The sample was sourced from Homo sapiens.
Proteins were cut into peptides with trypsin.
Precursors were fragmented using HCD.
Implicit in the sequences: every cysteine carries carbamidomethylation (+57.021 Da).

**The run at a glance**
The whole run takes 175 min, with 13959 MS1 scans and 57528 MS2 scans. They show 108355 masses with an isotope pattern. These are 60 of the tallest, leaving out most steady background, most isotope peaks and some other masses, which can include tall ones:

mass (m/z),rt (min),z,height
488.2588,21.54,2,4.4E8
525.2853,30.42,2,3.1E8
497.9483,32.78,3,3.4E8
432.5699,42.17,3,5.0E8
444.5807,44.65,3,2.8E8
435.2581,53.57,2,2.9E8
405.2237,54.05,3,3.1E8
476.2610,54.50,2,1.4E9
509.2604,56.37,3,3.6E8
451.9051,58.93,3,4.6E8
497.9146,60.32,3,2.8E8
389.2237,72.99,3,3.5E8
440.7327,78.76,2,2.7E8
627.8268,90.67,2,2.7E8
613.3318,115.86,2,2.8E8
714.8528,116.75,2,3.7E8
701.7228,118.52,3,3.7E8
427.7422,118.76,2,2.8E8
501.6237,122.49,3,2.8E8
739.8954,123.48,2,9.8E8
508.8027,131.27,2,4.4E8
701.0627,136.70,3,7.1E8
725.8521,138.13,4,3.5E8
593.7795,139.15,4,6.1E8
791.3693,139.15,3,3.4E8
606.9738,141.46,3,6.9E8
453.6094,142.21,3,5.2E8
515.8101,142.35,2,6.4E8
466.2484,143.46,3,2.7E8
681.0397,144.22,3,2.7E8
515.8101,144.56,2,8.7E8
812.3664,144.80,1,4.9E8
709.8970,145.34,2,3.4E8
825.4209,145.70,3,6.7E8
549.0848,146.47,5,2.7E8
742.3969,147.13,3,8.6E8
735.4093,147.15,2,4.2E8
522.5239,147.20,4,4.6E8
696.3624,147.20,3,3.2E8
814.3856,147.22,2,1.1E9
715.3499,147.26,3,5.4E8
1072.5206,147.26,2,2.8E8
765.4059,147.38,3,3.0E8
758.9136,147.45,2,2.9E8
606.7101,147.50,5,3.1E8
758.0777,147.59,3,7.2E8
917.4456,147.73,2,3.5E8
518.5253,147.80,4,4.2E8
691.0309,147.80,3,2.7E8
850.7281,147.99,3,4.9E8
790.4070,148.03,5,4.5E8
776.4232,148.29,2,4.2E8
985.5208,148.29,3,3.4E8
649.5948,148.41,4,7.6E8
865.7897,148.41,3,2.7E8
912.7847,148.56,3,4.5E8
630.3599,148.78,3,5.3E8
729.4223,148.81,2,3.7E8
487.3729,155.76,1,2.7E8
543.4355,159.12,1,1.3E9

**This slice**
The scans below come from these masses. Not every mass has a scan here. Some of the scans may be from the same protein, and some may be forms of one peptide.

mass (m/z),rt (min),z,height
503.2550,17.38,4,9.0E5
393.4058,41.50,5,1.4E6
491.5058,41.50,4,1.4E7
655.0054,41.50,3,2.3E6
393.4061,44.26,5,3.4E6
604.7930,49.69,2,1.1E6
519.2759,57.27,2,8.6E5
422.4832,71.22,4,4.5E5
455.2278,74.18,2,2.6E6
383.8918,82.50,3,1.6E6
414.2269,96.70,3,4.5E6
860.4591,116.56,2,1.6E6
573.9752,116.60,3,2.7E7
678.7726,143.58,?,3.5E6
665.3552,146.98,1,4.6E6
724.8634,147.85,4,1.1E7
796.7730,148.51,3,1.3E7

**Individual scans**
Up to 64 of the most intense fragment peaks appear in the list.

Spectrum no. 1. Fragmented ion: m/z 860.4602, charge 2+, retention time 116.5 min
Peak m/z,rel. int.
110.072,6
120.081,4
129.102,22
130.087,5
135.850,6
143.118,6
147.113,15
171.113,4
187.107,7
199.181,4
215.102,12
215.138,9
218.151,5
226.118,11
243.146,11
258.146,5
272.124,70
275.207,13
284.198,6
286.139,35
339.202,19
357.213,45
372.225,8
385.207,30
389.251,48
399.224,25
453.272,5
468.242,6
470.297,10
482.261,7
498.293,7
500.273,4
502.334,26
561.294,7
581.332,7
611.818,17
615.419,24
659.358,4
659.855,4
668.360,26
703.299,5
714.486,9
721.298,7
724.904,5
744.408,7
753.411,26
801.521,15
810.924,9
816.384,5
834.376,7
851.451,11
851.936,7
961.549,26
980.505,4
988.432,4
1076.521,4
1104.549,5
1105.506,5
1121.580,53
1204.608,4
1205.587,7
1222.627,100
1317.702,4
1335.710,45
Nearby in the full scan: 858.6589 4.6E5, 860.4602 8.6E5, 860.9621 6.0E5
Ion assignments: 129.102 = y1-H2O, 130.087 = y1-NH3, 143.118 = int(GL-CO), 147.113 = y1, 171.113 = int(GL), 187.107 = a2, 215.102 = b2, 215.138 = int(LT), 243.146 = int(NK), 272.124 = b3, 275.207 = y2, 284.198 = int(GLL), 286.139 = int(DGL), 357.213 = a4, 372.225 = y3-NH3, 385.207 = b4, 389.251 = y3, 399.224 = int(DGLL), 470.297 = a5, 498.293 = b5, 502.334 = y4, 561.294 = y9++, 581.332 = b6-H2O, 611.818 = y10++, 615.419 = y5, 659.358 = y11-H2O++, 659.855 = y11-H2O++ M+1, 668.360 = y11++, 714.486 = y6, 724.904 = y12++, 744.408 = y13-H2O++, 753.411 = y13++, 801.521 = y7, 810.924 = y14++, 851.451 = parent-H2O++, 961.549 = y8, 1104.549 = y9-NH3, 1105.506 = b10, 1121.580 = y9, 1204.608 = y10-H2O, 1222.627 = y10, 1317.702 = y11-H2O, 1335.710 = y11
Possible identities:
1. VDGLLTCCSVLINKK 99%
Source protein: N(G),N(G)-dimethylarginine dimethylaminohydrolase 1 (DDAH1, O94760)

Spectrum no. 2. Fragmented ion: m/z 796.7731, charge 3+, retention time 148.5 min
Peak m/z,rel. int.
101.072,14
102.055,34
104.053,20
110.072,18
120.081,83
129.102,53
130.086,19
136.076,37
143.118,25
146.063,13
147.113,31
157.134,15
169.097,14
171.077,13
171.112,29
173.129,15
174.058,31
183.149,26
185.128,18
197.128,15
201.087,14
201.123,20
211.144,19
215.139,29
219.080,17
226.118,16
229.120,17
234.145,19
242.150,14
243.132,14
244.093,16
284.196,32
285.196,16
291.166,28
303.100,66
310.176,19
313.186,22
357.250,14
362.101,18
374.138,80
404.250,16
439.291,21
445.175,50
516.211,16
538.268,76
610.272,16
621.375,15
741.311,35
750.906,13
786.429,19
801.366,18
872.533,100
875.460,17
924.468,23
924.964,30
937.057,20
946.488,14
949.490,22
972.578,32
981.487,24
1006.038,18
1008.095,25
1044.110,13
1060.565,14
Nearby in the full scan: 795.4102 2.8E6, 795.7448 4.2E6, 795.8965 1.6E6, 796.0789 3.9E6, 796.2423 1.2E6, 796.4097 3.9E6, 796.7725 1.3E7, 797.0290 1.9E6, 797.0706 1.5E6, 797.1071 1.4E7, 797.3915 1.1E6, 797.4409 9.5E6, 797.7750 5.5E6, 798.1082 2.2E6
Ion assignments: 102.055 = immonium E, 104.053 = immonium M, 110.072 = immonium H, 129.102 = y1-H2O, 130.086 = y1-NH3, 146.063 = a1, 147.113 = y1, 174.058 = b1, 242.150 = int(LAG), 291.166 = y3, 303.100 = b2, 374.138 = b3, 404.250 = y4, 445.175 = b4, 516.211 = b5, 872.533 = y17++, 937.057 = y18++, 972.578 = y19++, 1008.095 = y20++
Possible identities:
1. [Acetyl]-MEAAAEPGNLAGVRHIILVLSGK 90%
Source protein: Cytosolic Fe-S cluster assembly factor NUBP2 (NUBP2, Q9Y5Y2)

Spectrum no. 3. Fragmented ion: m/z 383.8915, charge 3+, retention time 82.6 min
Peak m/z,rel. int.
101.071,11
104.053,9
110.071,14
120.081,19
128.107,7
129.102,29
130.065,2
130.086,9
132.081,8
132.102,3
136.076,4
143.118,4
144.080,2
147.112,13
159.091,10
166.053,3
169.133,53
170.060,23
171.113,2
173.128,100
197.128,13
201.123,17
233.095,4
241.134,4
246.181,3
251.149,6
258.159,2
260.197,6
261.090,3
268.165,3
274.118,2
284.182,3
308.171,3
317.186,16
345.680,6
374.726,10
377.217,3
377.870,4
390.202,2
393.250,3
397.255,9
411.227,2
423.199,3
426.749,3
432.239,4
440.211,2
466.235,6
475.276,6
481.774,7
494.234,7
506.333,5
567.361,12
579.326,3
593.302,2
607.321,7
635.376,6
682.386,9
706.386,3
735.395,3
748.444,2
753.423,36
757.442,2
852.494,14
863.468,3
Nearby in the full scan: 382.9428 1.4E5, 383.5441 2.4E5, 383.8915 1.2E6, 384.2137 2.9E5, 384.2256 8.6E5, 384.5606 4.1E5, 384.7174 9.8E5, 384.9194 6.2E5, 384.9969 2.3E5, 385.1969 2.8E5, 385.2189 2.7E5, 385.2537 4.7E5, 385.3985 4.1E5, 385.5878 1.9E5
Ion assignments: 110.071 = immonium H, 129.102 = y1-H2O, 130.086 = y1-NH3, 143.118 = int(VA-CO), 147.112 = y1, 169.133 = int(VP-CO), 171.113 = int(VA), 173.128 = a2, 197.128 = int(VP), 201.123 = b2, 251.149 = int(LH), 260.197 = y2, 268.165 = int(PVA), 284.182 = y5++, 308.171 = int(GLH), 317.186 = y9+++, 377.217 = y7++, 397.255 = y3, 423.199 = int(DGLH), 426.749 = y8++, 440.211 = int(PVADG), 475.276 = y9++, 567.361 = y5, 682.386 = y6, 735.395 = b8-H2O, 852.494 = y8
Possible identities:
1. TVPVADGLHLK 99%
Source protein: N(G),N(G)-dimethylarginine dimethylaminohydrolase 1 (DDAH1, O94760)

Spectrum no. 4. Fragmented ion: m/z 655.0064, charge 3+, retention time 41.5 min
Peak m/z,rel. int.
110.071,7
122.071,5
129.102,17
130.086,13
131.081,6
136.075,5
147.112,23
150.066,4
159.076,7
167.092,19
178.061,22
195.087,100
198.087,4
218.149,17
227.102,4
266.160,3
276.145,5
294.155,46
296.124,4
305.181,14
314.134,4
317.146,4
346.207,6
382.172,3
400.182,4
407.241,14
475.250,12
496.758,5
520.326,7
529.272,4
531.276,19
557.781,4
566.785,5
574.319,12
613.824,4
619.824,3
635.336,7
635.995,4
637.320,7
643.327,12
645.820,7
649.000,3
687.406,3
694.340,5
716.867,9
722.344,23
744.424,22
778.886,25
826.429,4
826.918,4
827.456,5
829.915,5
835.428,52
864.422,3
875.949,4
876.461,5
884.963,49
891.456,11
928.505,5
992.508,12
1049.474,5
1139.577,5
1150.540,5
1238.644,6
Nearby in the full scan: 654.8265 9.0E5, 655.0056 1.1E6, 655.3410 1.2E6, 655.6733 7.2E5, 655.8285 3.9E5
Ion assignments: 110.071 = immonium H, 129.102 = y1-H2O, 130.086 = y1-NH3, 131.081 = int(SA-CO), 136.075 = immonium Y, 147.112 = y1, 159.076 = int(SA), 167.092 = a2, 195.087 = b2, 218.149 = y2, 227.102 = int(PE), 266.160 = a3, 276.145 = b3-H2O, 294.155 = b3, 296.124 = int(PES-H2O), 305.181 = y3, 314.134 = int(PES), 407.241 = b4, 520.326 = b5, 531.276 = y5, 635.336 = b11++, 635.995 = y16+++, 649.000 = parent-H2O+++, 694.340 = y6, 716.867 = b12++, 722.344 = y12++, 778.886 = y13++, 826.429 = y14-H2O++, 826.918 = y14-NH3++, 829.915 = b14++, 835.428 = y14++, 864.422 = b15-H2O++, 875.949 = y15-H2O++, 884.963 = y15++, 1049.474 = y9
Possible identities:
1. GHVLLHRTPEEYPESAK 99%
Source protein: N(G),N(G)-dimethylarginine dimethylaminohydrolase 1 (DDAH1, O94760)

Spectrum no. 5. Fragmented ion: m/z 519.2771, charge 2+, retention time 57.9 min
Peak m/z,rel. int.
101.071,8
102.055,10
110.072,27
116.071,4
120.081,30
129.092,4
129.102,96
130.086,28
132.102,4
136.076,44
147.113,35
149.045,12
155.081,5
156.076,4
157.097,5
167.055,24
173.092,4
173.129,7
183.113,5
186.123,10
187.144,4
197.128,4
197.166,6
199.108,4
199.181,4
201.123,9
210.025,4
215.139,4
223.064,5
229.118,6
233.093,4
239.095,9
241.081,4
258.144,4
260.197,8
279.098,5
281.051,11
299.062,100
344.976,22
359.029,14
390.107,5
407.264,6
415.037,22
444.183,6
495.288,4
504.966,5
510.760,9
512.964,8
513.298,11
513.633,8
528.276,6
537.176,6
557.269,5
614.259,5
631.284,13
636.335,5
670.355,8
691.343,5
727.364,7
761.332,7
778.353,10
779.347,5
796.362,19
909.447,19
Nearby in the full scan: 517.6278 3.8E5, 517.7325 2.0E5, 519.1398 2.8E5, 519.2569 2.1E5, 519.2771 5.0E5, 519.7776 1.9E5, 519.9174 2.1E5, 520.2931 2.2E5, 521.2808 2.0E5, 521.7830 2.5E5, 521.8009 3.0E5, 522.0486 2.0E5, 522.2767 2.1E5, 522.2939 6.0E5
Ion assignments: 120.081 = immonium F, 129.102 = y1-H2O, 130.086 = y1-NH3, 147.113 = y1, 260.197 = y2, 390.107 = int(CND), 407.264 = y3, 510.760 = parent-NH3++, 537.176 = int(CNDF), 614.259 = b5-NH3, 631.284 = b5, 636.335 = y5, 761.332 = b6-NH3, 778.353 = b6, 796.362 = y6, 909.447 = y7
Possible identities:
1. KLCNDFLK 99%
Source protein: Uncharacterized protein KIAA0513 (KIAA0513, O60268)

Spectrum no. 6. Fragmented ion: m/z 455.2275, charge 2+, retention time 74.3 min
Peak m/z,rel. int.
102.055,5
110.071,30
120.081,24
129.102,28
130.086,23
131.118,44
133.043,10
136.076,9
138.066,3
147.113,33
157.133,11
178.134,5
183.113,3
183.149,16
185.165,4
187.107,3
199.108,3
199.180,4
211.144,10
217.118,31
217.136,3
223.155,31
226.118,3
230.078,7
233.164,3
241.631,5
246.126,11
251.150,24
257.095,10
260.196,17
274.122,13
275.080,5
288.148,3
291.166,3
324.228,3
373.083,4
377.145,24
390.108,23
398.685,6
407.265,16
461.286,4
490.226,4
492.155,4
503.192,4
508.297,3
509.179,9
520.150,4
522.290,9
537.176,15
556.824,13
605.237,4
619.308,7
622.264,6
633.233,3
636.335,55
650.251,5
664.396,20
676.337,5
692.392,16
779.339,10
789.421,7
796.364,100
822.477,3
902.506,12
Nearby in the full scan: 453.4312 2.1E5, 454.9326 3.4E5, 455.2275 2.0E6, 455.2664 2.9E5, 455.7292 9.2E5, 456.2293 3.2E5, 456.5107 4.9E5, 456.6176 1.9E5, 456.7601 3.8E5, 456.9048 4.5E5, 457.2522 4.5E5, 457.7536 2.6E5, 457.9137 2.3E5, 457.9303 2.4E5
Relative to scan 5, the neutral mass is about 128.10 Da lighter. Shared peaks include scan 5's y1, y2, y3, y5 and y6. Moved by the same mass: scan 5's b5 to 503.192 (b4 here).
Ion assignments: 120.081 = immonium F, 129.102 = y1-H2O, 130.086 = y1-NH3, 133.043 = immonium C(cam), 147.113 = y1, 230.078 = int(ND), 246.126 = a2, 260.196 = y2, 274.122 = b2, 275.080 = int(CN), 377.145 = int(NDF), 390.108 = int(CND), 398.685 = y6++, 407.265 = y3, 490.226 = int(NDFL), 503.192 = b4, 522.290 = y4, 537.176 = int(CNDF), 619.308 = y5-NH3, 633.233 = b5-NH3, 636.335 = y5, 779.339 = y6-NH3, 796.364 = y6
Possible identities:
1. LCNDFLK 99%
Source protein: Uncharacterized protein KIAA0513 (KIAA0513, O60268)

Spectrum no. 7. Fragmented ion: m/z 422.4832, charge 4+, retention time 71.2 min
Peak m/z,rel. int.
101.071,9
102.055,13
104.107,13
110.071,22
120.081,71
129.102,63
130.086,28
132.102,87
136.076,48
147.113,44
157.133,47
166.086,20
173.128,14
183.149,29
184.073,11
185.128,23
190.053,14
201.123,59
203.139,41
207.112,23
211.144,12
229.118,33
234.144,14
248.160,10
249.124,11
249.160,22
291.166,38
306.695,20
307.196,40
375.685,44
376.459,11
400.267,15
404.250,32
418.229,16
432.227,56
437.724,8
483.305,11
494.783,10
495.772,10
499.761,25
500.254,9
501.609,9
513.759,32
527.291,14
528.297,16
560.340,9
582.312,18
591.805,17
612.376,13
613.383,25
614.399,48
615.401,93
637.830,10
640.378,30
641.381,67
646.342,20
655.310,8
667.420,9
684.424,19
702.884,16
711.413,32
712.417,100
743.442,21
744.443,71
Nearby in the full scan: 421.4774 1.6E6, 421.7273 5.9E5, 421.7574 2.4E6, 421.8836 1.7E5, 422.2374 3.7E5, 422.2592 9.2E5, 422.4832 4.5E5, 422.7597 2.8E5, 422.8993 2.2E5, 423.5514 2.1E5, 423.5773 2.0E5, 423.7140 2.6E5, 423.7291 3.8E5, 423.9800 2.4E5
Ion assignments: 101.071 = immonium Q, 102.055 = immonium E, 110.071 = immonium H, 129.102 = y1-H2O, 130.086 = y1-NH3, 136.076 = immonium Y, 147.113 = y1, 234.144 = y2, 291.166 = y3, 375.685 = b6++, 404.250 = y4, 432.227 = b7++, 513.759 = b8++, 560.340 = y6, 591.805 = b10++
Possible identities:
1. AERQHQLYVGVLGSK at M+2 99%
Source protein: N(G),N(G)-dimethylarginine dimethylaminohydrolase 1 (DDAH1, O94760)

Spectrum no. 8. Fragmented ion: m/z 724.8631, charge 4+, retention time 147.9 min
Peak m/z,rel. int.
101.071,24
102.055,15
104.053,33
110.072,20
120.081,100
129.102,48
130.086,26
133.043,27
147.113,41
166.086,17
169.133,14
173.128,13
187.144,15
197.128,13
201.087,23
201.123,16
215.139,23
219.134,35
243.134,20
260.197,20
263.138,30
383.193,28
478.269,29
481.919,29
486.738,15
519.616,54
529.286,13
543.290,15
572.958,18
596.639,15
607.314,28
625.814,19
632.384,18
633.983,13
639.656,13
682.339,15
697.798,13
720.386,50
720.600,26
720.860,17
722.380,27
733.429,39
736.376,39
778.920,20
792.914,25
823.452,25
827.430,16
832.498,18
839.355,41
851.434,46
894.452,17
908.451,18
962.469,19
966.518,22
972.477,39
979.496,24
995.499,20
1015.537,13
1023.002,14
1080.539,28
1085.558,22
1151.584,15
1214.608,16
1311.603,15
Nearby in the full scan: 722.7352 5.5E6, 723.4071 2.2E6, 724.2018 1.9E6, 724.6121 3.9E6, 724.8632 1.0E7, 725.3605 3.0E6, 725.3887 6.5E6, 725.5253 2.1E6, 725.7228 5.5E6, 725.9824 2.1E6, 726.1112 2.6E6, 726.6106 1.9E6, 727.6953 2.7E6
Ion assignments: none made
Possible identities: none found

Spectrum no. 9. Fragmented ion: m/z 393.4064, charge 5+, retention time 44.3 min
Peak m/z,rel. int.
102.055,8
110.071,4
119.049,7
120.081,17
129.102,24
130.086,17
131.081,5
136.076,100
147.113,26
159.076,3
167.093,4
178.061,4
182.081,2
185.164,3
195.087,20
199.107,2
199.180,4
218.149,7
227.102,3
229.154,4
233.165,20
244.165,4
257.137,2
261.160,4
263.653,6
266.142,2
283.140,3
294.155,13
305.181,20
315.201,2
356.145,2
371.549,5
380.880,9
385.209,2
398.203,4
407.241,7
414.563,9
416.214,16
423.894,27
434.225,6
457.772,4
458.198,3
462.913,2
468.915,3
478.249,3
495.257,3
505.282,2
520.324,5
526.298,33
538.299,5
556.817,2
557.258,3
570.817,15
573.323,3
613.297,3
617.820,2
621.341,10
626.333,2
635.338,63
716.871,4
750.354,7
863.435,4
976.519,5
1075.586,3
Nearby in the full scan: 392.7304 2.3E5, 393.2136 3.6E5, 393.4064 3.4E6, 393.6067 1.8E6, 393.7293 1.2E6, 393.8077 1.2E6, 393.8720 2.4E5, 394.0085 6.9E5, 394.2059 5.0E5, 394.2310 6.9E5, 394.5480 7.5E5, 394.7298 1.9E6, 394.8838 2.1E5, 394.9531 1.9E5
Same neutral mass as scan 4, in a different charge state, but 3 min later. The peaks in common include scan 4's b3, b4, b5, b11++, b12++, y1, y2 and y3.
Ion assignments: 102.055 = immonium E, 110.071 = immonium H, 129.102 = y1-H2O, 130.086 = y1-NH3, 131.081 = int(SA-CO), 136.076 = immonium Y, 147.113 = y1, 159.076 = int(SA), 167.093 = a2, 195.087 = b2, 199.107 = int(TP), 218.149 = y2, 227.102 = int(PE), 257.137 = y5-H2O++, 266.142 = y5++, 294.155 = b3, 305.181 = y3, 356.145 = int(PEE), 380.880 = b10+++, 407.241 = b4, 416.214 = y4-H2O, 423.894 = b11+++, 434.225 = y4, 457.772 = b8++, 478.249 = b12+++, 520.324 = b5, 570.817 = b10++, 626.333 = b11-H2O++, 635.338 = b11++, 716.871 = b12++
Possible identities:
1. GHVLLHRTPEEYPESAK 99%
Source protein: N(G),N(G)-dimethylarginine dimethylaminohydrolase 1 (DDAH1, O94760)

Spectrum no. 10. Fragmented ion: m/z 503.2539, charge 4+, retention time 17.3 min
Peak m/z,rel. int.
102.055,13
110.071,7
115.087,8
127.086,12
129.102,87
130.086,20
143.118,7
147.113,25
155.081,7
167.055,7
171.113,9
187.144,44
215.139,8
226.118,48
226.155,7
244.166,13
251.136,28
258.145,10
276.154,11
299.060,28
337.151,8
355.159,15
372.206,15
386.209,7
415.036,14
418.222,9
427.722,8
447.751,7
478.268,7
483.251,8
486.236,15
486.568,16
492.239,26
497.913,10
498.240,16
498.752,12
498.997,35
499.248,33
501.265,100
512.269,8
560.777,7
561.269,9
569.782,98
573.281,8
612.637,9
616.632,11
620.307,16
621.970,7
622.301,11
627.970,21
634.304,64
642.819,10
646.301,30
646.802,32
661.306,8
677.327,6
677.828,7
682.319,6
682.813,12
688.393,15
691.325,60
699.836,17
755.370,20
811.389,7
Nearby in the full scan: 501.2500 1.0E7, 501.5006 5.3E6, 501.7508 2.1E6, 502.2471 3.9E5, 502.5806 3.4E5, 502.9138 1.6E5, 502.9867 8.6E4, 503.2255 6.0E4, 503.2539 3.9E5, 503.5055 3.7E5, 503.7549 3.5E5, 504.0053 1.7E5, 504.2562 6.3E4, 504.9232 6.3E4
Ion assignments: 102.055 = immonium E, 127.086 = a2, 129.102 = y1-H2O, 130.086 = y1-NH3, 147.113 = y1, 155.081 = b2, 226.118 = int(PQ), 226.155 = int(KP), 251.136 = y4++, 258.145 = y2-H2O, 276.154 = y2, 337.151 = int(PQE-H2O), 355.159 = int(PQE), 372.206 = y6++, 427.722 = y7-H2O++, 447.751 = b8++, 483.251 = y4-H2O, 498.752 = parent-H2O++++, 498.997 = parent-NH3++++, 499.248 = parent-NH3++++ M+1, 501.265 = y4, 512.269 = b9++, 560.777 = b10-H2O++, 561.269 = b10-NH3++, 569.782 = b10++, 621.970 = b16+++, 622.301 = b16+++ M+1, 634.304 = b11++, 682.319 = b12-H2O++, 682.813 = b12-NH3++, 691.325 = b12++, 755.370 = b13++
Possible identities:
1. GPLARRNEEDENKPQEK 99%
Source protein: Uncharacterized protein KIAA0513 (KIAA0513, O60268)

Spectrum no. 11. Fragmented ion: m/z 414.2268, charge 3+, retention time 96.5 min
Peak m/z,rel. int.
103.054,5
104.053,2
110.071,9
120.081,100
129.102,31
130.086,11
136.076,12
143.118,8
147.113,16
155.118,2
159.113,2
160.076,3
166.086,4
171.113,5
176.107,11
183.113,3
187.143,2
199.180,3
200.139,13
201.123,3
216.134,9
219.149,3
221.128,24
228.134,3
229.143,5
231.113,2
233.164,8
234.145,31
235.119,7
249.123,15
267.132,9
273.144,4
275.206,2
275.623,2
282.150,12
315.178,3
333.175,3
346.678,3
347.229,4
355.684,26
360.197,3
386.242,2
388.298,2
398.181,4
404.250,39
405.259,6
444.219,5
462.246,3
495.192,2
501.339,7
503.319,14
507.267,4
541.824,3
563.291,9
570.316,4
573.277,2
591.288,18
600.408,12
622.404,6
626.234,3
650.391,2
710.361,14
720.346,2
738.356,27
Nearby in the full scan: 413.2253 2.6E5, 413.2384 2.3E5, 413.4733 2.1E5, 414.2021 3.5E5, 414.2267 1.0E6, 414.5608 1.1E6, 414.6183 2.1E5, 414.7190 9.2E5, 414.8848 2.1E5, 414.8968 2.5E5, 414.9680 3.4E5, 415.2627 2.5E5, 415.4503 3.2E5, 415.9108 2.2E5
Ion assignments: 120.081 = immonium F, 129.102 = y1-H2O, 130.086 = y1-NH3, 143.118 = int(GL-CO), 147.113 = y1, 171.113 = int(GL), 183.113 = int(LS-H2O), 201.123 = int(LS), 216.134 = y2-H2O, 234.145 = y2, 315.178 = b3, 347.229 = y3, 386.242 = y4-H2O, 404.250 = y4, 444.219 = b4, 503.319 = y5, 563.291 = a5, 570.316 = y10++, 573.277 = b5-H2O, 591.288 = b5, 650.391 = y6, 710.361 = a6, 720.346 = b6-H2O, 738.356 = b6
Possible identities:
1. TGREFFVGLSK 99%
Source protein: N(G),N(G)-dimethylarginine dimethylaminohydrolase 1 (DDAH1, O94760) (or a close relative)

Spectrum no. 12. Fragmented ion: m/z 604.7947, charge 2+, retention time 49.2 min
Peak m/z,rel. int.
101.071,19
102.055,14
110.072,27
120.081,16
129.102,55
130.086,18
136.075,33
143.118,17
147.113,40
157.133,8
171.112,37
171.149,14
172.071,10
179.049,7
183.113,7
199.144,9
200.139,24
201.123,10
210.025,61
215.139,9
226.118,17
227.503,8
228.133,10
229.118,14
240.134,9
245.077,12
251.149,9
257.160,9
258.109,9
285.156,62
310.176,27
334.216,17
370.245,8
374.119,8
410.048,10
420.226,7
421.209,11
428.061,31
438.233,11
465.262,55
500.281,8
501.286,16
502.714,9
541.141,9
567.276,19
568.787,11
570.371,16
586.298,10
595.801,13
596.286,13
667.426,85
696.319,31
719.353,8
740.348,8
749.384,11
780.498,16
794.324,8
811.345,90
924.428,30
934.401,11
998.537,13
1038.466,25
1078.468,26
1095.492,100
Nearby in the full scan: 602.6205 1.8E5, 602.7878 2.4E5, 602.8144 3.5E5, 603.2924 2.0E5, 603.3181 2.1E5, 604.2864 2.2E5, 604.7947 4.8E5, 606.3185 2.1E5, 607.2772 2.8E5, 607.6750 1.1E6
Ion assignments: 101.071 = immonium Q, 102.055 = immonium E, 129.102 = y1-H2O, 130.086 = y1-NH3, 136.075 = immonium Y, 143.118 = a2, 147.113 = y1, 171.112 = b2, 172.071 = int(GN), 200.139 = int(NL-CO), 201.123 = int(LD-CO), 228.133 = int(NL), 229.118 = int(LD), 245.077 = int(DE), 257.160 = a3, 258.109 = int(EQ), 285.156 = b3, 310.176 = y2, 374.119 = int(DEE), 420.226 = y3-H2O, 421.209 = y3-NH3, 438.233 = y3, 567.276 = y4, 696.319 = y5, 794.324 = y6-NH3, 811.345 = y6, 924.428 = y7, 1038.466 = y8, 1078.468 = y9-NH3, 1095.492 = y9
Possible identities:
1. IGNLDEEQYK 99%
Source protein: Uncharacterized protein KIAA0513 (KIAA0513, O60268)

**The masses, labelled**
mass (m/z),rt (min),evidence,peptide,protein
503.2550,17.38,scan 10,GPLARRNEEDENKPQEK,KIAA0513
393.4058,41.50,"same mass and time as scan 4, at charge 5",GHVLLHRTPEEYPESAK,DDAH1
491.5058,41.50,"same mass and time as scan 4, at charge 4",GHVLLHRTPEEYPESAK,DDAH1
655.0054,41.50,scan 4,GHVLLHRTPEEYPESAK,DDAH1
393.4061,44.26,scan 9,GHVLLHRTPEEYPESAK,DDAH1
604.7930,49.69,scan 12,IGNLDEEQYK,KIAA0513
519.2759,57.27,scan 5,KLCNDFLK,KIAA0513
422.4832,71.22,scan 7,AERQHQLYVGVLGSK at M+2,DDAH1
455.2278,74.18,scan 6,LCNDFLK,KIAA0513
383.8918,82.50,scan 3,TVPVADGLHLK,DDAH1
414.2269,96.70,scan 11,TGREFFVGLSK,DDAH1 (or a close relative)
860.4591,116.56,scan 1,VDGLLTCCSVLINKK,DDAH1
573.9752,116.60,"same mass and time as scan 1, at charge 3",VDGLLTCCSVLINKK,DDAH1
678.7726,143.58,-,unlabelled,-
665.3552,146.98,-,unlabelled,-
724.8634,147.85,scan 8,unlabelled,-
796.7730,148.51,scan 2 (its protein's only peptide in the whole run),[Acetyl]-MEAAAEPGNLAGVRHIILVLSGK,NUBP2 (rests on one peptide)

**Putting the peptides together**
- Scans 1, 3, 4, 7, 9 and 11: 5 peptides of N(G),N(G)-dimethylarginine dimethylaminohydrolase 1 (DDAH1, O94760). These scans cover residues 43-57, 134-144, 165-175, 231-247 and 268-282 of its 285 residues. 1 of the peptides could also come from a close relative.
- Scans 5, 6, 10 and 12: 4 peptides of Uncharacterized protein KIAA0513 (KIAA0513, O60268). These scans cover residues 254-270, 378-385 and 390-399 of its 411 residues.